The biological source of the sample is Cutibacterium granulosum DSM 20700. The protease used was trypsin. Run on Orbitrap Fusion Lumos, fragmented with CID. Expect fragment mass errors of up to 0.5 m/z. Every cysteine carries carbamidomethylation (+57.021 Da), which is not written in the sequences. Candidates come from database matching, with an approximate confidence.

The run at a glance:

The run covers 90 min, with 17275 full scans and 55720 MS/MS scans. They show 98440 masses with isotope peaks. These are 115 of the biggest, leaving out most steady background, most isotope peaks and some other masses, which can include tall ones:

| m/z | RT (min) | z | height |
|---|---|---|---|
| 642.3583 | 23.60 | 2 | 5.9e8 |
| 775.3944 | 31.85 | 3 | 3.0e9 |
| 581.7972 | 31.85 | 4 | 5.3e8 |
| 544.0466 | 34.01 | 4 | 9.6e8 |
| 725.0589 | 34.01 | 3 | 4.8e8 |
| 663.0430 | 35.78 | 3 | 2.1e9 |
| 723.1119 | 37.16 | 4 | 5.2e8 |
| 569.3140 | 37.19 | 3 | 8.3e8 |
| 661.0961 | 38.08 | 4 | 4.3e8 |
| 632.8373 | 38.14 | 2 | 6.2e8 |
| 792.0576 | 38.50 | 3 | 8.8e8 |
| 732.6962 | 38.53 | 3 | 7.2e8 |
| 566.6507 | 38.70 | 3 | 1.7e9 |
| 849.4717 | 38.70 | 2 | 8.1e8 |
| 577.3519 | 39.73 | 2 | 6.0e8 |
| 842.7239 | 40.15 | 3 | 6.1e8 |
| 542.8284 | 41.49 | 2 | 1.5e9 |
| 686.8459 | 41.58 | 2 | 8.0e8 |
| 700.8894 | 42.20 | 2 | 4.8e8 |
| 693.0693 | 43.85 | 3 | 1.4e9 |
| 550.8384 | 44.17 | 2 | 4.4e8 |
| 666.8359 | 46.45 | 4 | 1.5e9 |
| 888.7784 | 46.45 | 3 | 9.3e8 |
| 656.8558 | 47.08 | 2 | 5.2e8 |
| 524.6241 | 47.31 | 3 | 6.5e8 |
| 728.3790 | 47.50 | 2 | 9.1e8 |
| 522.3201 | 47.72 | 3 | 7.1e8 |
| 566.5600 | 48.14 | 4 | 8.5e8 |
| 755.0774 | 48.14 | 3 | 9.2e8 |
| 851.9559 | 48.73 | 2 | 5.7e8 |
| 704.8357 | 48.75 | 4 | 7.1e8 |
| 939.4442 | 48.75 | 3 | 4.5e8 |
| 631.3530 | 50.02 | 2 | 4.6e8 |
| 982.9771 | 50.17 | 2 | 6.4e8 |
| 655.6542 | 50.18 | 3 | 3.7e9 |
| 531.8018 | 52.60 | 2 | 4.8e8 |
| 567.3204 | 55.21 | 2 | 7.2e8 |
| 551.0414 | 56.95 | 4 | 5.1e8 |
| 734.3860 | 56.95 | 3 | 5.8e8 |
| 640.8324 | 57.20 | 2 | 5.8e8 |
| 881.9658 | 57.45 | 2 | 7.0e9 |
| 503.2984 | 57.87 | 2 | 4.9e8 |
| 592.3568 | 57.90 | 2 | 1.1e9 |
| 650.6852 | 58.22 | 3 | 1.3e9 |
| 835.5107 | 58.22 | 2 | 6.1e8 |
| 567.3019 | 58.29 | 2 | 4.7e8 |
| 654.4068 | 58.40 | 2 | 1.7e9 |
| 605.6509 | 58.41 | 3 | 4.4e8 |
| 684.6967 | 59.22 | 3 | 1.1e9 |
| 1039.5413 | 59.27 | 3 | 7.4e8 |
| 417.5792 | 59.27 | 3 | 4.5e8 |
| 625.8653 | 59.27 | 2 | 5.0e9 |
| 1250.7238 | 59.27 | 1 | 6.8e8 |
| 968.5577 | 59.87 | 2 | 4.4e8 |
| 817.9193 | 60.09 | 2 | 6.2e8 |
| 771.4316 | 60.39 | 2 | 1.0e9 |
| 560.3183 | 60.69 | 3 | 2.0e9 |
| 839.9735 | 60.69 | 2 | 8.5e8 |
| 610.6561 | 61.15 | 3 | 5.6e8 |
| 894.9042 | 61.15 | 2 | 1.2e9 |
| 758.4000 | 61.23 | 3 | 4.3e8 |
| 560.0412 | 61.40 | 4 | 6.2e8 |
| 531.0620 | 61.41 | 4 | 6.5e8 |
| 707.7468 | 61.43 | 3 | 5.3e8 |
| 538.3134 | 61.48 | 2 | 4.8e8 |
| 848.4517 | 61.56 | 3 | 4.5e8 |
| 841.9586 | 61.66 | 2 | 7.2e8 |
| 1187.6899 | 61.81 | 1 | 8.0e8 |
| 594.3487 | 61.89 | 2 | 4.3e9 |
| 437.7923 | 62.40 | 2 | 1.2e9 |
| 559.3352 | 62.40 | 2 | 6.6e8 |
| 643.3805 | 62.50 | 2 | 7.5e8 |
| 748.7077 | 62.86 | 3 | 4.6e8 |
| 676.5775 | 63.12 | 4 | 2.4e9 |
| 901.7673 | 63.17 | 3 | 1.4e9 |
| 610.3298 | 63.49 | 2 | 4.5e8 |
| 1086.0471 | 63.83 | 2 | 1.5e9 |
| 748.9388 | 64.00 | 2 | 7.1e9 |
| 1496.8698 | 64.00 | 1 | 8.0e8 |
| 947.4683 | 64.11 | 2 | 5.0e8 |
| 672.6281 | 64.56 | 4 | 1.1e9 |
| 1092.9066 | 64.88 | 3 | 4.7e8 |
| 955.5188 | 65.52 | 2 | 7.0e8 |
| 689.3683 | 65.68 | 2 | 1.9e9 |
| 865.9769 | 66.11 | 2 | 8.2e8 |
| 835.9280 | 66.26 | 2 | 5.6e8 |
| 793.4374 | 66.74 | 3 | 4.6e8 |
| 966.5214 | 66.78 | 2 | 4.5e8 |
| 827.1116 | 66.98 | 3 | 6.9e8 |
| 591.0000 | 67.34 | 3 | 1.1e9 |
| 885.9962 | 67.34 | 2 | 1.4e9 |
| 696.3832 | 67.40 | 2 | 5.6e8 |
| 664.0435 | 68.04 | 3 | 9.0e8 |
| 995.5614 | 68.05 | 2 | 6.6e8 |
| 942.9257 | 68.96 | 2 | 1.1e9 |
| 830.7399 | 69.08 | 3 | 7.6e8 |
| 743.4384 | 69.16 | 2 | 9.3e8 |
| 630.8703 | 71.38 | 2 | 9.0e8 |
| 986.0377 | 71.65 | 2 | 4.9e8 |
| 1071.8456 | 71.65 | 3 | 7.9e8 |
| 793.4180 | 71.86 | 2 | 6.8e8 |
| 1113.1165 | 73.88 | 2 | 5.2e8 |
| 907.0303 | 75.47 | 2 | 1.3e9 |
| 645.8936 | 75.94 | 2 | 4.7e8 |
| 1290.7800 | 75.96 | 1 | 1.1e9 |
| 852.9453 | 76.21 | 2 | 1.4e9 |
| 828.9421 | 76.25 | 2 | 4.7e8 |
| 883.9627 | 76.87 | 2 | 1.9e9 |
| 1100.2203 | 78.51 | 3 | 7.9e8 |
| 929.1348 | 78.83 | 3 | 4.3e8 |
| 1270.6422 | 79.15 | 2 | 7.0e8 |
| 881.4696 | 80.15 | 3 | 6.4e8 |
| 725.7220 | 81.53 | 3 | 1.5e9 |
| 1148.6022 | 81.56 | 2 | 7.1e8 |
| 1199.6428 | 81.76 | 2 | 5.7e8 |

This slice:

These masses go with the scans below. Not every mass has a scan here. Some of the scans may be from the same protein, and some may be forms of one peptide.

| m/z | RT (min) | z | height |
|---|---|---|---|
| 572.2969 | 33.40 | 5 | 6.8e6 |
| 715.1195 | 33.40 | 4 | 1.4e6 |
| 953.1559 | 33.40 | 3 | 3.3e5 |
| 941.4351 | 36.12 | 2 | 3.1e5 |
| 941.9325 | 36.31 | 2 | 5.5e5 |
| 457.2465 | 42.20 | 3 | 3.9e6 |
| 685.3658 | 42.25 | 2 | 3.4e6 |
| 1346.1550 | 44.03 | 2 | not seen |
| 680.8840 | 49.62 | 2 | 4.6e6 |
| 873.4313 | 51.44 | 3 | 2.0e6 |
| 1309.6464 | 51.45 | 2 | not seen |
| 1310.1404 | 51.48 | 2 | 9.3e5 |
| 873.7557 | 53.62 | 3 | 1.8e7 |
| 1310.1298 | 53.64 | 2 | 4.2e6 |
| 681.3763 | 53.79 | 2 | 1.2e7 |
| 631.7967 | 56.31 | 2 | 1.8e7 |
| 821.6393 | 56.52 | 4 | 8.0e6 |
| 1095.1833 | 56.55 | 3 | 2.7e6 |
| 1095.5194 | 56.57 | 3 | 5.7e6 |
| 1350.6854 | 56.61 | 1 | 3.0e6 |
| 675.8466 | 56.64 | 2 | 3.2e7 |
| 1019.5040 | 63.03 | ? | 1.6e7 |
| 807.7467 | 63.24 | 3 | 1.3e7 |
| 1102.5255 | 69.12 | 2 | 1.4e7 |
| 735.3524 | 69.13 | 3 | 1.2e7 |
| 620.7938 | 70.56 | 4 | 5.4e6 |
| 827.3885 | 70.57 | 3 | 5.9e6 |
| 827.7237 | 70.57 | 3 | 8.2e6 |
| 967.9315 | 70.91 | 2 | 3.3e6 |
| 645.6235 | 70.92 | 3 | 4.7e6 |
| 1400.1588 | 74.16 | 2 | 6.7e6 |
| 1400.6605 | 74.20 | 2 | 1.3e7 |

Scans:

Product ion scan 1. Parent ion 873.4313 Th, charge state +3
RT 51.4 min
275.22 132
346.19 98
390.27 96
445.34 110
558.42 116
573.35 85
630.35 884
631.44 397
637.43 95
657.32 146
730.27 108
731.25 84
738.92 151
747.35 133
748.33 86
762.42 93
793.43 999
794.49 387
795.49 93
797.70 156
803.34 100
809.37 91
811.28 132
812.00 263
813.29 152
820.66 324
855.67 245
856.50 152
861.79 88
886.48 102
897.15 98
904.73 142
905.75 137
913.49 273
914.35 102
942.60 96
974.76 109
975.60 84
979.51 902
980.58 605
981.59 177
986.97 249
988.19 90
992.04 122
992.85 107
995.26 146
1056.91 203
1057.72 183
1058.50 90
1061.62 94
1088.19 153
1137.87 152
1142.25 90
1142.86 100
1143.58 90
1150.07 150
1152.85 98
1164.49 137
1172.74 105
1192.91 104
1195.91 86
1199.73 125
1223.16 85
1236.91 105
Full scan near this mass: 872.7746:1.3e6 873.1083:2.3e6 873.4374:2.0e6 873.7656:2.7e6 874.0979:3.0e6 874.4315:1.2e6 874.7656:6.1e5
Peak identities: 275.22 = y3 +GAK, 346.19 = y4 +A, 445.34 = y5 +V, 573.35 = y6 +Q, 630.35 = y7 +G, 793.43 = y8 +Y, 979.51 = y9 +W, 1199.73 = y11 +GY, 657.32 = y12²⁺ +N, 1152.85 = y21²⁺, 1061.62 = b10, 738.92 = b14²⁺, 820.66 = b15²⁺ +Y, 913.49 = b16²⁺ +W, 995.26 = b17²⁺ +Y, 1236.91 = b23²⁺, 1172.74 = b21²⁺ or b11-H2O, 631.44 = y7+i, 794.49 = y8+i, 980.58 = y9+i
Top hit: VQSAPHQLLSEDNGYWYGQVAGAK
Match confidence: firm
Lower-ranked matches: none found
From: 1,4-alpha-glucan branching enzyme (L860_03690, A0A9X5R455)

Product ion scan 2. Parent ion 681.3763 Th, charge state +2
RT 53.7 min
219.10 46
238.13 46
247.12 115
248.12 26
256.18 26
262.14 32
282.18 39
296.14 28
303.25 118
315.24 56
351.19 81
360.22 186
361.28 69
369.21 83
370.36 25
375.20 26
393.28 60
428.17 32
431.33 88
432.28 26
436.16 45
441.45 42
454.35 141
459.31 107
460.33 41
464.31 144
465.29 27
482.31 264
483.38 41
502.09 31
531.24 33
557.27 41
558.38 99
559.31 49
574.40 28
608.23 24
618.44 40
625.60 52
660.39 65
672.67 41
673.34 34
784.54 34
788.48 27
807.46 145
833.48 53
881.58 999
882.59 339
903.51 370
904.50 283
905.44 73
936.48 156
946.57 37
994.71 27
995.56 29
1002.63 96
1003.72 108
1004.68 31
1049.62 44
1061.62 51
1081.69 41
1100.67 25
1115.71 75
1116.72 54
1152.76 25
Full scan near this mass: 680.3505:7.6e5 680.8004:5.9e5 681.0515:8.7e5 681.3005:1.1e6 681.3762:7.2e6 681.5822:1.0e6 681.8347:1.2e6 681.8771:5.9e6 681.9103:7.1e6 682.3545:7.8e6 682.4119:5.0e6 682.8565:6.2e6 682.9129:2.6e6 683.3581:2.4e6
Peak identities: 262.14 = y2 +SR, 375.20 = y3 +I, 788.48 = y7, 903.51 = y8 +N[Deamidated], 1002.63 = y9 +V, 1115.71 = y10 +L, 558.38 = y10²⁺, 247.12 = b2 +FV, 360.22 = b3 +L, 459.31 = b4 +V, 574.40 = b5 +N[Deamidated], 1100.67 = b10, 441.45 = b4-H2O, 557.27 = b5-NH3, 219.10 = a2, 431.33 = a4, 460.33 = b4+i, 1116.72 = y10+i
Top hit: FVLVN[Deamidated]GEQVISR
Match confidence: firm
Lower-ranked matches: none found
From: 1,4-alpha-glucan branching enzyme (L860_03690, A0A9X5R455)

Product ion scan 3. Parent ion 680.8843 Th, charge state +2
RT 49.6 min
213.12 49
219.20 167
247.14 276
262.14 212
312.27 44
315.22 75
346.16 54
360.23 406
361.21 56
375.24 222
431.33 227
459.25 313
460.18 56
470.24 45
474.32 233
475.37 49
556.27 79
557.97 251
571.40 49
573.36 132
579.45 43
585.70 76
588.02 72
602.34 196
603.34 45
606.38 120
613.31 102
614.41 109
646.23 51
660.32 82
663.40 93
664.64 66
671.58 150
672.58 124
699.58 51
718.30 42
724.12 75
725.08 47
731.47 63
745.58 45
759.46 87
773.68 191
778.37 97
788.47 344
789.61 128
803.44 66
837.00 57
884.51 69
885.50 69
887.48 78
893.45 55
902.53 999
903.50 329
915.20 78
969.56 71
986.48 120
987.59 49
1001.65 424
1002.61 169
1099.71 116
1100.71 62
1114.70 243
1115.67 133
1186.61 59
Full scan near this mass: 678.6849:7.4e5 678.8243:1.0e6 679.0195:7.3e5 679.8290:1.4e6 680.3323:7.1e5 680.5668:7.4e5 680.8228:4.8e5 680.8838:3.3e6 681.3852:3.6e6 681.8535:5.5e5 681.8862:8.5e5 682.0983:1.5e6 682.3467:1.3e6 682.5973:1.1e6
Compared with scan 2, this peptide measures about 0.98 Da lighter. Shared peaks include scan 2's b2, b3, b4, y2, y3, y7 and y10²⁺.
Peak identities: 262.14 = y2 +SR, 375.24 = y3 +I, 474.32 = y4 +V, 602.34 = y5 +Q, 788.47 = y7 +GE, 902.53 = y8 +N, 1001.65 = y9 +V, 1114.70 = y10 +L, 557.97 = y10²⁺, 247.14 = b2 +FV, 360.23 = b3 +L, 459.25 = b4 +V, 573.36 = b5 +N, 759.46 = b7 +GE, 887.48 = b8 +Q, 986.48 = b9 +V, 1099.71 = b10 +I, 1186.61 = b11 +S, 884.51 = y8-H2O, 885.50 = y8-NH3, 556.27 = b5-NH3, 613.31 = b6-NH3, 969.56 = b9-NH3, 219.20 = a2, 431.33 = a4, 361.21 = b3+i, 460.18 = b4+i, 475.37 = y4+i, 603.34 = y5+i, 789.61 = y7+i, 903.50 = y8+i, 987.59 = b9+i, 1002.61 = y9+i, 1100.71 = b10+i, 1115.67 = y10+i
Top hit: FVLVNGEQVISR
Match confidence: firm
Lower-ranked matches: none found
From: 1,4-alpha-glucan branching enzyme (L860_03690, A0A9X5R455)

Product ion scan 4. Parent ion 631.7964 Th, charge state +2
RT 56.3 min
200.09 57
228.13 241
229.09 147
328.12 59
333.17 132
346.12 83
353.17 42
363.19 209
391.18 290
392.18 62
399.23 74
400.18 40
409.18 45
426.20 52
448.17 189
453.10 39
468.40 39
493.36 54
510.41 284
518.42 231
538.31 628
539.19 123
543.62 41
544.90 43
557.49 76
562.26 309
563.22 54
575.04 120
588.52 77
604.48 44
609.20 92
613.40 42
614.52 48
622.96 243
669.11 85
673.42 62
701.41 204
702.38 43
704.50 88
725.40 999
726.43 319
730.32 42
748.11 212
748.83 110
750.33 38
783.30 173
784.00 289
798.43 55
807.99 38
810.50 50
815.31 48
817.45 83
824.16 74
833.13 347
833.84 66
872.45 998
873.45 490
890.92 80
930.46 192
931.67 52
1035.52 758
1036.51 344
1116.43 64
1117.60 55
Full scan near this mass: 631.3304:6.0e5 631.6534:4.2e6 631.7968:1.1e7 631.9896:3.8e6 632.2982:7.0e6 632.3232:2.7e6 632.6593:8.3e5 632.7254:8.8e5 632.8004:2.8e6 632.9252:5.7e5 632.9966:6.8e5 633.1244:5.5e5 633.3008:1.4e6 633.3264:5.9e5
Peak identities: 333.17 = y2 +WK, 448.17 = y3 +D, 562.26 = y4 +N, 725.40 = y5 +Y, 872.45 = y6 +F, 1035.52 = y7 +Y, 518.42 = y7²⁺, 575.04 = y8²⁺ +I, 228.13 = b3 +GGI, 391.18 = b4 +Y, 538.31 = b5 +F, 701.41 = b6 +Y, 815.31 = b7 +N, 930.46 = b8 +D, 1116.43 = b9 +W, 798.43 = b7-NH3, 200.09 = a3, 673.42 = a6, 363.19 = a4 or y5²⁺, 622.96 = precursor-H2O²⁺, 392.18 = b4+i, 539.19 = b5+i, 563.22 = y4+i, 702.38 = b6+i, 726.43 = y5+i, 873.45 = y6+i, 1036.51 = y7+i, 1117.60 = b9+i
Top hit: GGIYFYNDWK
Match confidence: firm
Lower-ranked matches: none found
From: 1,4-alpha-glucan branching enzyme (L860_03690, A0A9X5R455)

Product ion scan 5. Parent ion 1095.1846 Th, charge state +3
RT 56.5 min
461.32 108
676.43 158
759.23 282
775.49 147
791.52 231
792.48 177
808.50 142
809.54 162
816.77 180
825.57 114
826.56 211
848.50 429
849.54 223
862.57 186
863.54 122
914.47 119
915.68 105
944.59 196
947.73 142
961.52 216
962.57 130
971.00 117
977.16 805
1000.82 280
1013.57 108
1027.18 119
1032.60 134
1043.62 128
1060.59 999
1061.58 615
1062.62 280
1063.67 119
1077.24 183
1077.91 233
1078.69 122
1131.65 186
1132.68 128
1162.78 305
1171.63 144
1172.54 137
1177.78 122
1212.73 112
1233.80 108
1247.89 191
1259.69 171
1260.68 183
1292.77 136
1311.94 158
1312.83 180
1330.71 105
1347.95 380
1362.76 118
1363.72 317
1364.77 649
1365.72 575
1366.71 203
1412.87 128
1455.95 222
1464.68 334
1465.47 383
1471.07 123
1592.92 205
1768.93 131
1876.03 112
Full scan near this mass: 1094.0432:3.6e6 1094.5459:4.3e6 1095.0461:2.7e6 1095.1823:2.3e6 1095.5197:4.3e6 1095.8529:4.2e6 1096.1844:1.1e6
Peak identities: 461.32 = y4, 791.52 = y7 +SKD, 848.50 = y8 +G, 1060.59 = y10 +PD, 1259.69 = y12 +AQ, 1330.71 = y13 +A, 759.23 = y14²⁺ +W, 816.77 = y15²⁺ +D, 947.73 = y17²⁺ +FD, 1077.24 = y20²⁺ +TGT, 1311.94 = y25²⁺, 1592.92 = y30²⁺, 862.57 = b8, 961.52 = b9 +V, 1032.60 = b10 +A, 1131.65 = b11 +V, 1043.62 = y10-NH3, 1171.63 = y11-NH3, 1362.76 = a14, 849.54 = y8+i, 863.54 = b8+i, 962.57 = b9+i, 1061.58 = y10+i, 1132.68 = b11+i
Top hit: VWAPHAEAVAVTGTFDDWAAQPDGSKDDAQK
Match confidence: firm
Lower-ranked matches: none found
From: 1,4-alpha-glucan branching enzyme (L860_03690, A0A9X5R455)

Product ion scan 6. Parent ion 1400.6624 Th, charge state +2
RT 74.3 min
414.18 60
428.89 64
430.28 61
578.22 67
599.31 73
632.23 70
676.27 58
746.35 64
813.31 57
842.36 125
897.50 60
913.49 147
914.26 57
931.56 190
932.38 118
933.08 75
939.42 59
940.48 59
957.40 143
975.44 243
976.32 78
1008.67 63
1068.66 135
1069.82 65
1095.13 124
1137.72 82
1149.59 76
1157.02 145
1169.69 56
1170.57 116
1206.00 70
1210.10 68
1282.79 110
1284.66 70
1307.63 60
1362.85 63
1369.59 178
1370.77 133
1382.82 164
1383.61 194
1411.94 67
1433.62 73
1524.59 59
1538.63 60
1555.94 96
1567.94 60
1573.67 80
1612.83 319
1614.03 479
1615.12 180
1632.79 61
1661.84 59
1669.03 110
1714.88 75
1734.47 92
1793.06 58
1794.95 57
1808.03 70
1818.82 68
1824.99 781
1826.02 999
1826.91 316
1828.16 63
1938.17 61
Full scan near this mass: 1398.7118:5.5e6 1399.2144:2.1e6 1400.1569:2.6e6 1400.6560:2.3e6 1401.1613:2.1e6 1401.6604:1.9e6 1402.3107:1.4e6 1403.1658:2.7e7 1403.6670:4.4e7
Peak identities: 931.56 = y7, 1068.66 = y8 +H, 1169.69 = y9 +T, 1282.79 = y10 +L, 1369.59 = y11 +S, 1555.94 = y12 +W, 1612.83 = y13 +G, 1824.99 = y15 +PD, 1938.17 = y16 +I, 1157.02 = y19²⁺ +EMN, 975.44 = b9, 1808.03 = y15-NH3, 599.31 = b6-H2O, 957.40 = b9-H2O, 1170.57 = b11-NH3, 1714.88 = b16-NH3, 932.38 = y7+i, 976.32 = b9+i, 1069.82 = y8+i, 1370.77 = y11+i, 1826.02 = y15+i
Top hit: SVDADEMNIPDGWSLTHWINTEIR at M+1
Match confidence: good
Lower-ranked matches: none found
From: 1,4-alpha-glucan branching enzyme (L860_03690, A0A9X5R455)

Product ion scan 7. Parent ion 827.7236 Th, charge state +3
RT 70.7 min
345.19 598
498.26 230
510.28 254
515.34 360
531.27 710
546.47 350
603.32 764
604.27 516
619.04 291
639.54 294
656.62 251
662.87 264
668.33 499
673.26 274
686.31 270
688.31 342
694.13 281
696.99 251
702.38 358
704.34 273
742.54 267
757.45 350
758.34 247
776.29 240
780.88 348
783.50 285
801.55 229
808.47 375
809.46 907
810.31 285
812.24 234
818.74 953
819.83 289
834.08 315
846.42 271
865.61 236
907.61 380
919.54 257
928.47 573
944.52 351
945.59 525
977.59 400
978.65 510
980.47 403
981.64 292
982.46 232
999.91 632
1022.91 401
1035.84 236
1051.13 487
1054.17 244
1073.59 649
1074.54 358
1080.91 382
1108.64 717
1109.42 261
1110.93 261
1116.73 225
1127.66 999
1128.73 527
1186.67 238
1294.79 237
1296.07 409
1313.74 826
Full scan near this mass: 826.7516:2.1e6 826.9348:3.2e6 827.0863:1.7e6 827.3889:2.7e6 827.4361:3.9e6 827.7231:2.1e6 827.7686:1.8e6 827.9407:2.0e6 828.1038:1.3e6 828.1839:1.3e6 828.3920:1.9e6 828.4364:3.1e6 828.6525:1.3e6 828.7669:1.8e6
Peak identities: 345.19 = y3 +GLR, 531.27 = y5 +AD, 668.33 = y6 +H, 944.52 = y8 +EF, 1073.59 = y9 +E, 1186.67 = y10 +L, 546.47 = b4, 846.42 = b7 +DNA, 977.59 = b8 +M, 1108.64 = b9 +M, 1294.79 = b10 +W, 704.34 = b11²⁺ +L, 1074.54 = y9+i
Top hit: EFIRDNAMMWLEEFHADGLR at M+1
Match confidence: firm
Lower-ranked matches: none found
From: 1,4-alpha-glucan branching enzyme (L860_03690, A0A9X5R455)

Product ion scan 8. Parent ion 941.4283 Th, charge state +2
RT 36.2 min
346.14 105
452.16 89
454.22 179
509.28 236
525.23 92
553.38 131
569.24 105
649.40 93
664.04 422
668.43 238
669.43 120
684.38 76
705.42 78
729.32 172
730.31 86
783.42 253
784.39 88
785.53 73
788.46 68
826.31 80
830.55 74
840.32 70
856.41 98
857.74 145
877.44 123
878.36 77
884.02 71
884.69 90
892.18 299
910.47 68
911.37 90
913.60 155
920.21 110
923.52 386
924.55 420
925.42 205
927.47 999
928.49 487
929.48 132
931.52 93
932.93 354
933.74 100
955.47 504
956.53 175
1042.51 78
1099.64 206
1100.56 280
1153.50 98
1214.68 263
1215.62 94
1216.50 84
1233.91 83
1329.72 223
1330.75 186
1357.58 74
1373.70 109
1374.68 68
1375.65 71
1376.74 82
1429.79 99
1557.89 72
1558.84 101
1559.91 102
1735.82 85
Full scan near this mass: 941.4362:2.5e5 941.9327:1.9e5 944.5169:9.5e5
Peak identities: 346.14 = y3 +AQK, 509.28 = y4 +Y, 729.32 = y6 +GY, 830.55 = y7 +T, 927.47 = y8 +P, 1042.51 = y9 +D, 1099.64 = y10 +G, 1214.68 = y11 +D, 1329.72 = y12 +D, 1557.89 = y14 +EV, 892.18 = y16²⁺ +PQ, 454.22 = b4, 553.38 = b5 +V, 668.43 = b6 +D, 783.42 = b7 +D, 840.32 = b8 +G, 955.47 = b9 +D, 1153.50 = b11 +PT, 1373.70 = b13 +GY, 1735.82 = b16 +YAQ, 910.47 = y8-NH3, 525.23 = a5, 669.43 = b6+i, 730.31 = y6+i, 784.39 = b7+i, 928.49 = y8+i, 956.53 = b9+i, 1215.62 = y11+i, 1330.75 = y12+i, 1374.68 = b13+i
Top hit: VPQEVDDGDPTGYYAQK
Match confidence: firm
Lower-ranked matches: none found
From: 1,4-alpha-glucan branching enzyme (L860_03690, A0A9X5R455)

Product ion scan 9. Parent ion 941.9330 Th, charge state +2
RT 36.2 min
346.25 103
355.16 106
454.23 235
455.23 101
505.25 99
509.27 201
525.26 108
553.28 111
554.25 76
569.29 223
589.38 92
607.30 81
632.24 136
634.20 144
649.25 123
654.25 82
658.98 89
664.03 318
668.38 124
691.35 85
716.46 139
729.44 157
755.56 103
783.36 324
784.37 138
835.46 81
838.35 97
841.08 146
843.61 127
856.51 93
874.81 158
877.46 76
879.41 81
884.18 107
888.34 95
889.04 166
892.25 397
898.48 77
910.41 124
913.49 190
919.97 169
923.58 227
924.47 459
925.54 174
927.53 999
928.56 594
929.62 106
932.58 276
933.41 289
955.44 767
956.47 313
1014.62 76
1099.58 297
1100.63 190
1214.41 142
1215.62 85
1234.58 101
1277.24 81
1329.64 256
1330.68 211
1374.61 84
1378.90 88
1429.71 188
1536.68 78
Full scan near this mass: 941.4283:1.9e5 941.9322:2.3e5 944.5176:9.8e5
Peak identities: 346.25 = y3 +AQK, 509.27 = y4 +Y, 729.44 = y6 +GY, 927.53 = y8 +PT, 1099.58 = y10 +GD, 1329.64 = y12 +DD, 843.61 = y15²⁺ +QEV, 892.25 = y16²⁺ +P, 454.23 = b4, 553.28 = b5 +V, 668.38 = b6 +D, 783.36 = b7 +D, 955.44 = b9 +GD, 1536.68 = b14, 525.26 = a5, 932.58 = precursor-H2O²⁺, 784.37 = b7+i, 928.56 = y8+i, 956.47 = b9+i, 1100.63 = y10+i, 1330.68 = y12+i
Top hit: VPQEVDDGDPTGYYAQK at M+1
Match confidence: firm
Lower-ranked matches: none found
From: 1,4-alpha-glucan branching enzyme (L860_03690, A0A9X5R455)

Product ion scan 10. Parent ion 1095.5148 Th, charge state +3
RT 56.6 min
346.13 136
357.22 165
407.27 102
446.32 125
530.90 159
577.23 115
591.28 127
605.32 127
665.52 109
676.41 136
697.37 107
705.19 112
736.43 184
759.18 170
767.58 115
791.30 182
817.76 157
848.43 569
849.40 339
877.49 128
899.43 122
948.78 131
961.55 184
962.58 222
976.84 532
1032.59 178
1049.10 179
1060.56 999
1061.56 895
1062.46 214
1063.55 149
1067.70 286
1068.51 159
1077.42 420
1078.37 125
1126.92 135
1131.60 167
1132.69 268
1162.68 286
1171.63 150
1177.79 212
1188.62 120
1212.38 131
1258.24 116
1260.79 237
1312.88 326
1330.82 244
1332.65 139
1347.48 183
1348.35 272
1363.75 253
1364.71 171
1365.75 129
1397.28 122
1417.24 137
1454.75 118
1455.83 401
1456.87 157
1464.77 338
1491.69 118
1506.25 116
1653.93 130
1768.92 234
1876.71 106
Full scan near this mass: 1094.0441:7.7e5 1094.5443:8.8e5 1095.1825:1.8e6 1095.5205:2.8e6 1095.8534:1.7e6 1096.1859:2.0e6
Peak identities: 577.23 = y5, 849.40 = y8 +GSK, 1061.56 = y10 +PD, 1077.42 = y20²⁺, 1126.92 = y21²⁺ +V, 1162.68 = y22²⁺ +A, 1212.38 = y23²⁺ +V, 1464.77 = y28²⁺, 976.84 = y28³⁺, 357.22 = b3 +VWA, 591.28 = b5 +PH, 791.30 = b7 +AE, 961.55 = b9 +AV, 1032.59 = b10 +A, 1131.60 = b11 +V, 1171.63 = y11-H2O, 1455.83 = y28-H2O²⁺, 1062.46 = y10+i
Top hit: VWAPHAEAVAVTGTFDDWAAQPDGSKDDAQ[Deamidated]K
Match confidence: speculative
Lower-ranked matches: VWAPHAEAVAVTGTFDDWAAQ[Deamidated]PDGSKDDAQK (speculative)
The peaks do not settle the modification site.
From: 1,4-alpha-glucan branching enzyme (L860_03690, A0A9X5R455), if the peptide is right

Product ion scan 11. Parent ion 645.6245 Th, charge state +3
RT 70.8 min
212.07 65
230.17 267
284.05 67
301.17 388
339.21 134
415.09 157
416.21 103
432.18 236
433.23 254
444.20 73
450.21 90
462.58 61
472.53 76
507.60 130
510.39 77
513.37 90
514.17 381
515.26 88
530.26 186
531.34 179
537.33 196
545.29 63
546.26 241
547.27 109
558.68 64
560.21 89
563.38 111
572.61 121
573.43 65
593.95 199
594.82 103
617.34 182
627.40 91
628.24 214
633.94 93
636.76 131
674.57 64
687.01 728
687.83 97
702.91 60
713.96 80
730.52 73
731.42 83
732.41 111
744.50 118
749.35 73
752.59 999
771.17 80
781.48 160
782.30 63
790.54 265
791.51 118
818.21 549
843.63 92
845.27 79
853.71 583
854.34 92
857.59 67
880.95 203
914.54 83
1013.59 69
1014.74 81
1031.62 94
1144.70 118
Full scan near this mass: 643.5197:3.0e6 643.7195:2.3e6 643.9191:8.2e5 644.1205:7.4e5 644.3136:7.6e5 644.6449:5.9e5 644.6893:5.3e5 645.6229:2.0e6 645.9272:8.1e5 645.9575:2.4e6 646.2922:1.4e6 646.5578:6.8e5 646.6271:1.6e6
Peak identities: 537.33 = y9²⁺, 593.95 = y10²⁺ +L, 687.01 = y11²⁺ +W, 752.59 = y12²⁺ +M, 818.21 = y13²⁺ +M, 853.71 = y14²⁺ +A, 230.17 = b2 +DN, 301.17 = b3 +A, 432.18 = b4 +M, 563.38 = b5 +M, 749.35 = b6 +W, 702.91 = b11²⁺, 880.95 = b15²⁺, 513.37 = y5-H2O, 212.07 = b2-H2O, 284.05 = b3-NH3, 415.09 = b4-NH3, 545.29 = b5-H2O, 546.26 = b5-NH3, 547.27 = b5-NH3+i
Top hit: DNAMMWLEEFHADGLR
Match confidence: firm
Lower-ranked matches: none found
From: 1,4-alpha-glucan branching enzyme (L860_03690, A0A9X5R455)

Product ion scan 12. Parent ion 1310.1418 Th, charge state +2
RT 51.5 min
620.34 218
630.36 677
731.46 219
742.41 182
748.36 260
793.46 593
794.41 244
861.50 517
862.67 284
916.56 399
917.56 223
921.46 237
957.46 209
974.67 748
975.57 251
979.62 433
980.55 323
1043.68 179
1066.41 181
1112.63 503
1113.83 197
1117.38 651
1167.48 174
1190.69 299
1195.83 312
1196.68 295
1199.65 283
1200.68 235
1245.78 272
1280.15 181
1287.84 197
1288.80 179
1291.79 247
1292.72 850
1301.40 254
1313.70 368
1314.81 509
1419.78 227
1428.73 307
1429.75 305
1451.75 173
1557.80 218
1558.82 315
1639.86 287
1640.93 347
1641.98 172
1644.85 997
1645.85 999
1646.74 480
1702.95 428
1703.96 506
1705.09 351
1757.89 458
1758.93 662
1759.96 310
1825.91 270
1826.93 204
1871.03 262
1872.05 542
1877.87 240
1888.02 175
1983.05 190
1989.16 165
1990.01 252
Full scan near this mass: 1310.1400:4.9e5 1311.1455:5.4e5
Peak identities: 630.36 = y7, 793.46 = y8 +Y, 979.62 = y9 +W, 1199.65 = y11 +GY, 1313.70 = y12 +N, 1428.73 = y13 +D, 1557.80 = y14 +E, 1644.85 = y15 +S, 1757.89 = y16 +L, 1871.03 = y17 +L, 1117.38 = y20²⁺ +PHQ, 620.34 = b6, 748.36 = b7 +Q, 861.50 = b8 +L, 974.67 = b9 +L, 1190.69 = b11 +SE, 1419.78 = b13 +DN, 1639.86 = b15 +GY, 1825.91 = b16 +W, 731.46 = b7-NH3, 957.46 = b9-NH3, 1043.68 = b10-H2O, 794.41 = y8+i, 862.67 = b8+i, 975.57 = b9+i, 980.55 = y9+i, 1200.68 = y11+i, 1429.75 = y13+i, 1640.93 = b15+i, 1645.85 = y15+i, 1826.93 = b16+i
Top hit: VQSAPHQLLSEDNGYWYGQVAGAK at M+1
Match confidence: firm
Lower-ranked matches: none found
From: 1,4-alpha-glucan branching enzyme (L860_03690, A0A9X5R455)

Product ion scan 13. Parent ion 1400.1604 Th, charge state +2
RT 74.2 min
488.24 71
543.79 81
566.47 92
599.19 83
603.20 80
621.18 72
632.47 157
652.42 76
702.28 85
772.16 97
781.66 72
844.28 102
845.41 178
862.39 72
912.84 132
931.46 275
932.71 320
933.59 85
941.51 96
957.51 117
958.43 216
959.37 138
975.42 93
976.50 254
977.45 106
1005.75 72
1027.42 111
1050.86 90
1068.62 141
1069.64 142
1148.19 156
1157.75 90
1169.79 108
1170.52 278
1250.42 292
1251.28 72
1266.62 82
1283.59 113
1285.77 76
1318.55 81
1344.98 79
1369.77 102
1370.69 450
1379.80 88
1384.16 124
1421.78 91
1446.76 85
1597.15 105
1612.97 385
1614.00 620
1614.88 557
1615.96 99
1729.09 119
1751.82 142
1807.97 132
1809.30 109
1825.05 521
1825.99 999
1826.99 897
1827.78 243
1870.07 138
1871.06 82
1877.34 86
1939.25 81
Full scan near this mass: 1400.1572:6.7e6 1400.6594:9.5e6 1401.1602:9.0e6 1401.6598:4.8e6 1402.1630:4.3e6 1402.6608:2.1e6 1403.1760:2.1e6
Peak identities: 632.47 = y5, 1068.62 = y8 +HWI, 1169.79 = y9 +T, 1369.77 = y11 +SL, 1612.97 = y13 +GW, 1825.05 = y15 +PD, 488.24 = b5, 862.39 = b8 +EMN, 975.42 = b9 +I, 1807.97 = y15-NH3, 845.41 = b8-NH3, 957.51 = b9-H2O, 958.43 = b9-NH3, 1170.52 = b11-NH3, 959.37 = b9-NH3+i
Top hit: SVDADEMNIPDGWSLTHWINTEIR
Match confidence: good
Lower-ranked matches: none found
From: 1,4-alpha-glucan branching enzyme (L860_03690, A0A9X5R455)

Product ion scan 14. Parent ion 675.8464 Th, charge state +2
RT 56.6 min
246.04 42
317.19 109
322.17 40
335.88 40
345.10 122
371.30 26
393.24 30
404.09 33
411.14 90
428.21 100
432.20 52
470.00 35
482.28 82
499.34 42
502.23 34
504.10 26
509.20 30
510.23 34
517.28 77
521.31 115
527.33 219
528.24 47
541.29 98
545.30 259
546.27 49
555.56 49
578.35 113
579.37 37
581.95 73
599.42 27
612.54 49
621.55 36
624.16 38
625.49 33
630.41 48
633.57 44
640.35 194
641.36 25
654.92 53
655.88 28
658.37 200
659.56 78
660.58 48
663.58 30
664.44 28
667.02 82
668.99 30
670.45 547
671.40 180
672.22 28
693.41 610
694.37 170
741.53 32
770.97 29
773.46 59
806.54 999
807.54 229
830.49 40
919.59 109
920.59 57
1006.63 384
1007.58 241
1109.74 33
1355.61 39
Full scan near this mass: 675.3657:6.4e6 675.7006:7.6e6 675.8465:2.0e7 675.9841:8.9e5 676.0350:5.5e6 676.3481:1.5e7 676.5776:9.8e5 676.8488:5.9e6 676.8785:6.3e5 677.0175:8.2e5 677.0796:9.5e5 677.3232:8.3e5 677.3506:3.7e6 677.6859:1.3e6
Peak identities: 322.17 = y2 +FR, 393.24 = y3 +A, 521.31 = y5 +GA, 578.35 = y6 +G, 693.41 = y7 +D, 806.54 = y8 +I, 919.59 = y9 +I, 1006.63 = y10 +S, 581.95 = y12²⁺ +GV, 246.04 = b3 +GMG, 345.10 = b4 +V, 432.20 = b5 +S, 545.30 = b6 +I, 658.37 = b7 +I, 773.46 = b8 +D, 830.49 = b9 +G, 527.33 = b6-H2O, 640.35 = b7-H2O, 317.19 = a4, 517.28 = a6, 630.41 = a7, 667.02 = precursor-H2O²⁺, 546.27 = b6+i, 579.37 = y6+i, 641.36 = b7-H2O+i, 659.56 = b7+i, 694.37 = y7+i, 807.54 = y8+i, 920.59 = y9+i, 1007.58 = y10+i
Top hit: GMGVSIIDGGAAFR
Match confidence: firm
Lower-ranked matches: none found
From: 1,4-alpha-glucan branching enzyme (L860_03690, A0A9X5R455) (or a close relative)

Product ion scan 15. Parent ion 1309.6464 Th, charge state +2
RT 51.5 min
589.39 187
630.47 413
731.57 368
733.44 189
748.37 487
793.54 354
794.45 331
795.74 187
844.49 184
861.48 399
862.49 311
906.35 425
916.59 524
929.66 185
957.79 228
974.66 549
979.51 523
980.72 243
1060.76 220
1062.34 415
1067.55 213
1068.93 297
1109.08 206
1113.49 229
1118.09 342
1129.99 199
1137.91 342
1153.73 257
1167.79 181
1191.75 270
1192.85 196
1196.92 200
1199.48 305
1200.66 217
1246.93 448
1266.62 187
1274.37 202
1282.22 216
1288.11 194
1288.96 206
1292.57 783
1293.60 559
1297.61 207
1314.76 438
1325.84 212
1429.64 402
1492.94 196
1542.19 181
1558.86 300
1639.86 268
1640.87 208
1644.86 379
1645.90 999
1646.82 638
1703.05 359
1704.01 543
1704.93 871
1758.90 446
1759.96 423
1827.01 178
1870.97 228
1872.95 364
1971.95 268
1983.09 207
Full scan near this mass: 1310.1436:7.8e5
The same neutral mass as scan 1, in a different charge state and at about the same time. The peaks in common include scan 1's y7, y8 and y9.
Peak identities: 630.47 = y7, 793.54 = y8 +Y, 979.51 = y9 +W, 1644.86 = y15, 1870.97 = y17 +LL, 1068.93 = y19²⁺ +HQ, 748.37 = b7, 861.48 = b8 +L, 974.66 = b9 +L, 1639.86 = b15, 844.49 = b8-NH3, 1971.95 = b17-NH3, 1640.87 = b15+i
Top hit: VQSAPHQLLSEDNGYWYGQVAGAK
Match confidence: good
Lower-ranked matches: none found
From: 1,4-alpha-glucan branching enzyme (L860_03690, A0A9X5R455)

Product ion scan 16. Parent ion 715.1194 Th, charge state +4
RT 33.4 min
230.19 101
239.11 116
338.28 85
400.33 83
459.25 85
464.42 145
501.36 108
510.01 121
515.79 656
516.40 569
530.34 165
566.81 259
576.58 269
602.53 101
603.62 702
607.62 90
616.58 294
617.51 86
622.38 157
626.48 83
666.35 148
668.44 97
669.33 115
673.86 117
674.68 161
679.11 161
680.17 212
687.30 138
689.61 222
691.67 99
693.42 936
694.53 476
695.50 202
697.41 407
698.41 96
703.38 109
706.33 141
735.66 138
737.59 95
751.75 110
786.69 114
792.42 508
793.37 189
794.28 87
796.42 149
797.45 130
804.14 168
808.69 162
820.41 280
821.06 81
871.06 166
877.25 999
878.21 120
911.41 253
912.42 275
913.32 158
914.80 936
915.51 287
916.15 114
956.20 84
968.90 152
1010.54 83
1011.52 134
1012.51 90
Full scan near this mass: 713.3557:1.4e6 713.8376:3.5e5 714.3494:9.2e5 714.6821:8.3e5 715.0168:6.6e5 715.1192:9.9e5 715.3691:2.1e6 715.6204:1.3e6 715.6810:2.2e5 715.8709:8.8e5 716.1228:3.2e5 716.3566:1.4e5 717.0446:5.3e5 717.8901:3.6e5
Peak identities: 459.25 = y3 +FHR, 530.34 = y4 +A, 693.42 = y5 +Y, 792.42 = y6 +V, 515.79 = y8²⁺ +TH, 735.66 = y12²⁺, 804.14 = y13²⁺ +H, 968.90 = y16²⁺ +DTL, 877.25 = y23³⁺, 230.19 = b2 +TK, 400.33 = b4 +GL, 501.36 = b5 +T, 626.48 = b12²⁺, 751.75 = b14²⁺ +HL, 808.69 = b15²⁺ +N, 914.80 = b17²⁺ +PD, 668.44 = b7-H2O, 679.11 = y11²⁺ or y17³⁺, 911.41 = y7-H2O or y15²⁺, 694.53 = y5+i, 793.37 = y6+i
Top hit: TKGLTGQHVDTLHLNPDTHVYAFHR
Match confidence: firm
Lower-ranked matches: none found
From: 1,4-alpha-glucan branching enzyme (L860_03690, A0A9X5R455)

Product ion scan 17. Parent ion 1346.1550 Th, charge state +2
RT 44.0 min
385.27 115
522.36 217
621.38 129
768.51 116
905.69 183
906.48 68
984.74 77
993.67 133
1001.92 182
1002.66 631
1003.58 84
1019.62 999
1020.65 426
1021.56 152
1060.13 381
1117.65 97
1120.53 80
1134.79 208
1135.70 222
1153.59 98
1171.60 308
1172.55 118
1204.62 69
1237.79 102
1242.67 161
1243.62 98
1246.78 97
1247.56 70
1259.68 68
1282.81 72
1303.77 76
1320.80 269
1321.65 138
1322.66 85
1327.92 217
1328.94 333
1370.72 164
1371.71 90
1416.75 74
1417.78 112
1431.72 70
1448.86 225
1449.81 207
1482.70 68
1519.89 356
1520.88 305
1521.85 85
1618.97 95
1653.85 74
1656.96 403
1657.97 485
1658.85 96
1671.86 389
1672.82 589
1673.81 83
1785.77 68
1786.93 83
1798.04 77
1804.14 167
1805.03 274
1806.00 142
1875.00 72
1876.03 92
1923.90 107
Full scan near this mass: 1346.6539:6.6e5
Peak identities: 385.27 = y3 +PIR, 522.36 = y4 +H, 621.38 = y5 +V, 768.51 = y6 +F, 905.69 = y7 +H, 1019.62 = y8 +N, 1134.79 = y9 +D, 1320.80 = y10 +W, 1448.86 = y11 +Q, 1519.89 = y12 +A, 1656.96 = y13 +H, 1804.14 = y14 +F, 1875.00 = y15 +A, 1246.78 = y22²⁺, 1171.60 = b12, 1242.67 = b13 +A, 1370.72 = b14 +Q, 1671.86 = b16 +WD, 1785.77 = b17 +N, 1303.77 = y10-NH3, 1431.72 = y11-NH3, 1786.93 = y14-NH3, 1237.79 = y22-H2O²⁺, 1653.85 = b16-H2O, 1153.59 = b12-H2O or b21²⁺, 1020.65 = y8+i, 1172.55 = b12+i, 1243.62 = b13+i, 1321.65 = y10+i, 1371.71 = b14+i, 1449.81 = y11+i, 1520.88 = y12+i, 1657.97 = y13+i, 1876.03 = y15+i
Top hit: VVSTADDGAAFHAQWDNHFVHPIR at M+1
Match confidence: good
Lower-ranked matches: VVSTADDGAAFHAQWDN[Deamidated]HFVHPIR (speculative)
The 1 Da shift has two readings: isotope or deamidation.
From: 1,4-alpha-glucan branching enzyme (L860_03690, A0A9X5R455)

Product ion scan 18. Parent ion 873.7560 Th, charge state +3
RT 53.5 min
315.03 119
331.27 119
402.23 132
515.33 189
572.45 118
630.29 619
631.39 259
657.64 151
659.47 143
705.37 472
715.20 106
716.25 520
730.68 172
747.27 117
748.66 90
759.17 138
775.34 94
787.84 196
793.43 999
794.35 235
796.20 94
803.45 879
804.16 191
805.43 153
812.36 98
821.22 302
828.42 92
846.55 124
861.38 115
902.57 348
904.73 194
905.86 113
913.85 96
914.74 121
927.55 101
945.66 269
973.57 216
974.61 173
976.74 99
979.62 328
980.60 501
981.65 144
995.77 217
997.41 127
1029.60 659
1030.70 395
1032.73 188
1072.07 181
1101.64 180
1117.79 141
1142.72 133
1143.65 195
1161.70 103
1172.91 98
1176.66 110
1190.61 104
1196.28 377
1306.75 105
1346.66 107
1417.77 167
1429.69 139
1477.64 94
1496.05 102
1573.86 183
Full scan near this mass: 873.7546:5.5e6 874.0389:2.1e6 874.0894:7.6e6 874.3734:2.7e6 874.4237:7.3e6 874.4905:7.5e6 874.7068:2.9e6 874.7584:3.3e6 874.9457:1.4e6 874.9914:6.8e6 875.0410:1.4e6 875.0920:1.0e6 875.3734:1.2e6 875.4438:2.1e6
Relative to scan 15, the neutral mass is about 0.97 Da heavier. The peaks in common include scan 15's b8, y7, y8 and y9.
Peak identities: 630.29 = y7, 793.43 = y8 +Y, 979.62 = y9 +W, 1142.72 = y10 +Y, 1429.69 = y13 +DN[Deamidated]G, 715.20 = y13²⁺, 1117.79 = y20²⁺, 1196.28 = y22²⁺ +SA, 315.03 = b3 +VQS, 861.38 = b8, 1190.61 = b11 +LSE, 1477.64 = b14 +DN[Deamidated]G, 821.22 = b15²⁺ +Y, 913.85 = b16²⁺ +W, 995.77 = b17²⁺ +Y, 1172.91 = b21²⁺, 775.34 = y8-H2O, 927.55 = y17-H2O²⁺, 631.39 = y7+i, 794.35 = y8+i
Top hit: VQSAPHQLLSEDN[Deamidated]GYWYGQVAGAK
Match confidence: good
Lower-ranked matches: none found
From: 1,4-alpha-glucan branching enzyme (L860_03690, A0A9X5R455)

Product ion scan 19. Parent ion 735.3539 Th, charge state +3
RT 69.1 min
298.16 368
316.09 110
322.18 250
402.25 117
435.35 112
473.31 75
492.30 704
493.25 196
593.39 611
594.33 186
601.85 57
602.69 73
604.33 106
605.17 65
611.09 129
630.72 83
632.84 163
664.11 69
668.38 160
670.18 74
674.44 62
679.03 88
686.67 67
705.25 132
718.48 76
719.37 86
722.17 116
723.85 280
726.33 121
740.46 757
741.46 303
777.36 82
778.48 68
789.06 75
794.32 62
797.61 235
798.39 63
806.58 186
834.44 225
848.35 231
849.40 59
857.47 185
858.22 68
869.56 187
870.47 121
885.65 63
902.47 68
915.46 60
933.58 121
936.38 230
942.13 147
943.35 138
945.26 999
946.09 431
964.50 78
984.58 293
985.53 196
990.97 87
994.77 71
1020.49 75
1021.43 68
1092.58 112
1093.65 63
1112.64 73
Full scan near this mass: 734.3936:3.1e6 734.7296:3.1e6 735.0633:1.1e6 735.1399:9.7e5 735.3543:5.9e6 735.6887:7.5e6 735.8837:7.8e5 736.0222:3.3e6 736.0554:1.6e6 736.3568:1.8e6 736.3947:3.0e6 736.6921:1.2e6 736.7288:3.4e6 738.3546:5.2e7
Peak identities: 322.18 = y2 +FR, 435.35 = y3 +I, 492.30 = y4 +G, 593.39 = y5 +T, 740.46 = y6 +F, 869.56 = y7 +E, 984.58 = y8 +D, 1112.64 = y9 +Q, 945.26 = y15²⁺, 994.77 = y16²⁺ +V, 316.09 = b3 +DTV, 964.50 = b8, 1092.58 = b9 +Q, 611.09 = b10²⁺ +Q, 668.38 = b11²⁺ +D, 806.58 = b13²⁺ +EF, 885.65 = b15²⁺ +TG, 942.13 = b16²⁺ +I, 298.16 = b3-H2O, 601.85 = b10-H2O²⁺, 723.85 = b12-H2O²⁺, 797.61 = b13-H2O²⁺, 493.25 = y4+i, 594.33 = y5+i, 741.46 = y6+i, 870.47 = y7+i, 985.53 = y8+i, 1093.65 = b9+i
Top hit: DTVPLHWDQQDEFTGIFR
Match confidence: firm
Lower-ranked matches: none found
From: 1,4-alpha-glucan branching enzyme (L860_03690, A0A9X5R455)

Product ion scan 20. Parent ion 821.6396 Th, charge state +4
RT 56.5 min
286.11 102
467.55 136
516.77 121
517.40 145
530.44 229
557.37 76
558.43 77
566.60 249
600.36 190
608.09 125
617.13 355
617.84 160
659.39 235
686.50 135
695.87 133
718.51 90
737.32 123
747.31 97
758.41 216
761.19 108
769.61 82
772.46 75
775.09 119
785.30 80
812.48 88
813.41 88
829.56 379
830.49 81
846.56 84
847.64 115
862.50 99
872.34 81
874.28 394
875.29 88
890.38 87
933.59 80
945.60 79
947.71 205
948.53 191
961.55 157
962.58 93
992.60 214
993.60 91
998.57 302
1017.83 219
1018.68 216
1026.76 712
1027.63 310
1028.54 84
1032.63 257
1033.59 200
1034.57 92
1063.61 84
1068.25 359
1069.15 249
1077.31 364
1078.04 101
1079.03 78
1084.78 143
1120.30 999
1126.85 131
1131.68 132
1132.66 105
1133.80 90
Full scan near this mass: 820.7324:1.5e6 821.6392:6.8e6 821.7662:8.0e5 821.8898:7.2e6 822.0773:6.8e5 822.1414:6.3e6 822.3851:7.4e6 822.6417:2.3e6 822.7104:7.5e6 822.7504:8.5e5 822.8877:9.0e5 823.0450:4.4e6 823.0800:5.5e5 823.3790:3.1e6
The same neutral mass as scan 5, in a different charge state and at about the same time. Shared peaks include scan 5's b8, b9, b10, b11, y17²⁺ and y20²⁺.
Peak identities: 874.28 = y16²⁺, 947.71 = y17²⁺ +F, 1026.76 = y19²⁺ +GT, 1077.31 = y20²⁺ +T, 718.51 = y20³⁺, 1126.85 = y21²⁺ +V, 286.11 = b2 +VW, 862.50 = b8, 961.55 = b9 +V, 1032.63 = b10 +A, 516.77 = b10²⁺, 1131.68 = b11 +V, 566.60 = b11²⁺, 617.13 = b12²⁺ +T, 695.87 = b14²⁺ +GT, 769.61 = b15²⁺ +F, 558.43 = y5-H2O, 945.60 = y9-H2O, 557.37 = b11-H2O²⁺, 962.58 = b9+i, 1033.59 = b10+i, 1132.66 = b11+i
Top hit: VWAPHAEAVAVTGTFDDWAAQPDGSKDDAQK
Match confidence: good
Lower-ranked matches: none found
From: 1,4-alpha-glucan branching enzyme (L860_03690, A0A9X5R455)

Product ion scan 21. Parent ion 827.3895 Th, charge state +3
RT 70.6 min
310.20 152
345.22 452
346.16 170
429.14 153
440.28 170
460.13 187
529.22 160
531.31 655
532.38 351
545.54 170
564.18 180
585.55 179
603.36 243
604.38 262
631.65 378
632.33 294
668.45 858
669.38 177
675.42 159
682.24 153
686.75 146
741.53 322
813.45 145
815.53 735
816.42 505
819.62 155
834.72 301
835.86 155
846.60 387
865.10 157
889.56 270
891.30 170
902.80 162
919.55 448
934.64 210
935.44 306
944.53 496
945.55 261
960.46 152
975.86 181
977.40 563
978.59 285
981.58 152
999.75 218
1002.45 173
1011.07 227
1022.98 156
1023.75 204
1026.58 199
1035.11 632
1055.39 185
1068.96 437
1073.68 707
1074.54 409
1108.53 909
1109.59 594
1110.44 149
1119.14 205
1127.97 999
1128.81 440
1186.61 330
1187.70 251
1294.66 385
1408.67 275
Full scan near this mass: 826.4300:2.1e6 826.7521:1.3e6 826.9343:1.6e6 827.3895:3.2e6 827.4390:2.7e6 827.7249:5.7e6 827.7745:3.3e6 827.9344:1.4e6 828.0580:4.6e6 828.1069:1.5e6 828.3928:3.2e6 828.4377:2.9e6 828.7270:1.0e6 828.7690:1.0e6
Compared with scan 11, this peptide measures about 545.30 Da heavier. Shifted by that mass, divided by the ion's charge: that scan's b3 to 846.60 (b7 here), b4 to 977.40 (b8 here), b5 to 1108.53 (b9 here), b6 to 1294.66 (b10 here), b11²⁺ to 975.86 (b15²⁺ here).
Peak identities: 345.22 = y3 +GLR, 531.31 = y5 +AD, 668.45 = y6 +H, 815.53 = y7 +F, 944.53 = y8 +E, 1073.68 = y9 +E, 1186.61 = y10 +L, 846.60 = b7, 977.40 = b8 +M, 1108.53 = b9 +M, 1294.66 = b10 +W, 975.86 = b15²⁺, 1011.07 = b16²⁺ +A, 1068.96 = b17²⁺ +D, 960.46 = b8-NH3, 669.38 = y6+i, 945.55 = y8+i, 978.59 = b8+i, 1074.54 = y9+i, 1109.59 = b9+i, 1187.70 = y10+i
Top hit: EFIRDNAMMWLEEFHADGLR
Match confidence: firm
Lower-ranked matches: none found
From: 1,4-alpha-glucan branching enzyme (L860_03690, A0A9X5R455)

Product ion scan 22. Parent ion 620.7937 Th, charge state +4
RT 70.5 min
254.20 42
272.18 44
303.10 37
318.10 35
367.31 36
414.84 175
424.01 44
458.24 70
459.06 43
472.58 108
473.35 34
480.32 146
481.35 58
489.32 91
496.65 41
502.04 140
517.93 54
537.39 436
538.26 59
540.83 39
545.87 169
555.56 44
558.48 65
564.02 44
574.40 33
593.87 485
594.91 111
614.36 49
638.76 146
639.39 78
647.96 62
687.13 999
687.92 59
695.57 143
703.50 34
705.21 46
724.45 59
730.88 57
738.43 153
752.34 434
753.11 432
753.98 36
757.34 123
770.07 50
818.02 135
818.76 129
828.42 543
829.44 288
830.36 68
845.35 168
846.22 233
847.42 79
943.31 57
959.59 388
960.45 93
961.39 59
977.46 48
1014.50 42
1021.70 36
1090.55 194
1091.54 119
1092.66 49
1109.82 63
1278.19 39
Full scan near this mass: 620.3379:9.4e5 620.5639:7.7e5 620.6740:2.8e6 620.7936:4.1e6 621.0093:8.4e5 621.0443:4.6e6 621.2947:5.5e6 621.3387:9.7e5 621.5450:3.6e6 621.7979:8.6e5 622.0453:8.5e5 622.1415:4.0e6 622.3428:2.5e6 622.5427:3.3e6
Against scan 11, this peptide measures about 545.29 Da heavier. Shared peaks include that scan's y9²⁺, y10²⁺, y11²⁺, y12²⁺ and y13²⁺. Moved by the same mass: that scan's b3 to 846.22 (b7 here), b4 to 977.46 (b8 here).
Peak identities: 472.58 = y8²⁺, 537.39 = y9²⁺ +E, 593.87 = y10²⁺ +L, 687.13 = y11²⁺ +W, 752.34 = y12²⁺ +M, 502.04 = y12³⁺, 818.02 = y13²⁺ +M, 846.22 = b7, 977.46 = b8 +M, 489.32 = b8²⁺, 647.96 = b10²⁺ +MW, 757.34 = b6-H2O, 828.42 = b7-H2O, 414.84 = b7-H2O²⁺, 1090.55 = b9-H2O, 638.76 = b10-H2O²⁺, 695.57 = b11-H2O²⁺, 545.87 = y13³⁺ or b9-H2O²⁺, 829.44 = b7-H2O+i, 847.42 = b7+i, 1091.54 = b9-H2O+i
Top hit: EFIRDNAMMWLEEFHADGLR
Match confidence: good
Lower-ranked matches: none found
From: 1,4-alpha-glucan branching enzyme (L860_03690, A0A9X5R455)

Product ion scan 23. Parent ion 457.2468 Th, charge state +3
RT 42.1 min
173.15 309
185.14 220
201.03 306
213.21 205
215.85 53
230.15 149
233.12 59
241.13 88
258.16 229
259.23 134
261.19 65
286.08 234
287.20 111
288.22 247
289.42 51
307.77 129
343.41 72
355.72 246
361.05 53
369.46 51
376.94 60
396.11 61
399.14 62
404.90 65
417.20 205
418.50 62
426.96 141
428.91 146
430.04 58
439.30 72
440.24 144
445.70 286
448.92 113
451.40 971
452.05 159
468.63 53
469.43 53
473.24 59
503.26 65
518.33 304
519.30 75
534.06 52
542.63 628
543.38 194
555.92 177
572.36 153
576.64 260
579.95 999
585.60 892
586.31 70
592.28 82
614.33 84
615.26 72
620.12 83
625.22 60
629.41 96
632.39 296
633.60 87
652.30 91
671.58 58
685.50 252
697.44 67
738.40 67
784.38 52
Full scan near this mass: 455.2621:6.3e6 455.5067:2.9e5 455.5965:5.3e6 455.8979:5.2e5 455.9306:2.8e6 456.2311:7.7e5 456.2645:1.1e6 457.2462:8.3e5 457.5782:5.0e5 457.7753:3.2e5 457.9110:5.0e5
Peak identities: 288.22 = y2 +IR, 417.20 = y3 +E, 518.33 = y4 +T, 632.39 = y5 +N, 585.60 = y9²⁺, 201.03 = b2 +SL, 439.30 = b4 +TH, 738.40 = b6 +WI, 426.96 = b7²⁺ +N, 614.33 = y5-H2O, 173.15 = a2, 451.40 = precursor-H2O³⁺, 519.30 = y4+i
Top hit: SLTHWINTEIR
Match confidence: firm
Lower-ranked matches: none found
From: 1,4-alpha-glucan branching enzyme (L860_03690, A0A9X5R455)

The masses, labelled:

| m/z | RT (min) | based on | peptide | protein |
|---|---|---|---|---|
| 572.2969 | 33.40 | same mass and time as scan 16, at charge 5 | TKGLTGQHVDTLHLNPDTHVYAFHR | 1,4-alpha-glucan branching enzyme (A0A9X5R455) |
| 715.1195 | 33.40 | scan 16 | TKGLTGQHVDTLHLNPDTHVYAFHR | 1,4-alpha-glucan branching enzyme (A0A9X5R455) |
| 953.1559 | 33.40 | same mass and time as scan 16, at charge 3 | TKGLTGQHVDTLHLNPDTHVYAFHR | 1,4-alpha-glucan branching enzyme (A0A9X5R455) |
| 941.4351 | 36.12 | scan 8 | VPQEVDDGDPTGYYAQK | 1,4-alpha-glucan branching enzyme (A0A9X5R455) |
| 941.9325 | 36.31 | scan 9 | VPQEVDDGDPTGYYAQK at M+1 | 1,4-alpha-glucan branching enzyme (A0A9X5R455) |
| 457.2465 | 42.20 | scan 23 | SLTHWINTEIR | 1,4-alpha-glucan branching enzyme (A0A9X5R455) |
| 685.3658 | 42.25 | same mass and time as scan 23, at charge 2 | SLTHWINTEIR | 1,4-alpha-glucan branching enzyme (A0A9X5R455) |
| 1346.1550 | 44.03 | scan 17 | VVSTADDGAAFHAQWDNHFVHPIR at M+1 | 1,4-alpha-glucan branching enzyme (A0A9X5R455) |
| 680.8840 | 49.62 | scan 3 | FVLVNGEQVISR | 1,4-alpha-glucan branching enzyme (A0A9X5R455) |
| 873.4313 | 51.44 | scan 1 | VQSAPHQLLSEDNGYWYGQVAGAK | 1,4-alpha-glucan branching enzyme (A0A9X5R455) |
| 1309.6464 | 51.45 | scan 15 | VQSAPHQLLSEDNGYWYGQVAGAK | 1,4-alpha-glucan branching enzyme (A0A9X5R455) |
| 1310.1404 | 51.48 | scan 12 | VQSAPHQLLSEDNGYWYGQVAGAK at M+1 | 1,4-alpha-glucan branching enzyme (A0A9X5R455) |
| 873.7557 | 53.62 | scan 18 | VQSAPHQLLSEDN[Deamidated]GYWYGQVAGAK | 1,4-alpha-glucan branching enzyme (A0A9X5R455) |
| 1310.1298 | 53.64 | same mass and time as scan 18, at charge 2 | VQSAPHQLLSEDN[Deamidated]GYWYGQVAGAK | 1,4-alpha-glucan branching enzyme (A0A9X5R455) |
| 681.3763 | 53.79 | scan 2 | FVLVN[Deamidated]GEQVISR | 1,4-alpha-glucan branching enzyme (A0A9X5R455) |
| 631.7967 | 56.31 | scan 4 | GGIYFYNDWK | 1,4-alpha-glucan branching enzyme (A0A9X5R455) |
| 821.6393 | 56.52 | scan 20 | VWAPHAEAVAVTGTFDDWAAQPDGSKDDAQK | 1,4-alpha-glucan branching enzyme (A0A9X5R455) |
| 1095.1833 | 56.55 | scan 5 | VWAPHAEAVAVTGTFDDWAAQPDGSKDDAQK | 1,4-alpha-glucan branching enzyme (A0A9X5R455) |
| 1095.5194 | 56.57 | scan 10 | VWAPHAEAVAVTGTFDDWAAQPDGSKDDAQ[Deamidated]K (only a guess) | 1,4-alpha-glucan branching enzyme (A0A9X5R455), if the peptide is right |
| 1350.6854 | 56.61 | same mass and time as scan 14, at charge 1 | GMGVSIIDGGAAFR | 1,4-alpha-glucan branching enzyme (A0A9X5R455) (or a close relative) |
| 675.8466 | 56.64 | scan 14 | GMGVSIIDGGAAFR | 1,4-alpha-glucan branching enzyme (A0A9X5R455) (or a close relative) |
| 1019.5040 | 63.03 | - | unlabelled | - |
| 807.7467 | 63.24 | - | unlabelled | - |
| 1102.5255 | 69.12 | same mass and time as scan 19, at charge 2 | DTVPLHWDQQDEFTGIFR | 1,4-alpha-glucan branching enzyme (A0A9X5R455) |
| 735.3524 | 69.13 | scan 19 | DTVPLHWDQQDEFTGIFR | 1,4-alpha-glucan branching enzyme (A0A9X5R455) |
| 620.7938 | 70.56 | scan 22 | EFIRDNAMMWLEEFHADGLR | 1,4-alpha-glucan branching enzyme (A0A9X5R455) |
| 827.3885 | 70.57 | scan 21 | EFIRDNAMMWLEEFHADGLR | 1,4-alpha-glucan branching enzyme (A0A9X5R455) |
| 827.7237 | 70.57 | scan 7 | EFIRDNAMMWLEEFHADGLR at M+1 | 1,4-alpha-glucan branching enzyme (A0A9X5R455) |
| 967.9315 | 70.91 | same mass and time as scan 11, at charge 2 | DNAMMWLEEFHADGLR | 1,4-alpha-glucan branching enzyme (A0A9X5R455) |
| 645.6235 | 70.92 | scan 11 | DNAMMWLEEFHADGLR | 1,4-alpha-glucan branching enzyme (A0A9X5R455) |
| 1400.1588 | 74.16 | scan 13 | SVDADEMNIPDGWSLTHWINTEIR | 1,4-alpha-glucan branching enzyme (A0A9X5R455) |
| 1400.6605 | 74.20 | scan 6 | SVDADEMNIPDGWSLTHWINTEIR at M+1 | 1,4-alpha-glucan branching enzyme (A0A9X5R455) |

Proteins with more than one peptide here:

- Scans 1, 2, 3, 4, 5, 6, 7, 8, 9, 11, 12, 13, 14, 15, 16, 17, 18, 19, 20, 21, 22 and 23: 13 peptides of 1,4-alpha-glucan branching enzyme (L860_03690, A0A9X5R455). These scans cover residues 30-98, 105-116, 271-280, 299-318, 327-350, 369-392, 439-455, 487-504 and 520-544 of its 631 residues. 1 of the peptides could also come from a close relative. Scan 10 may belong here too.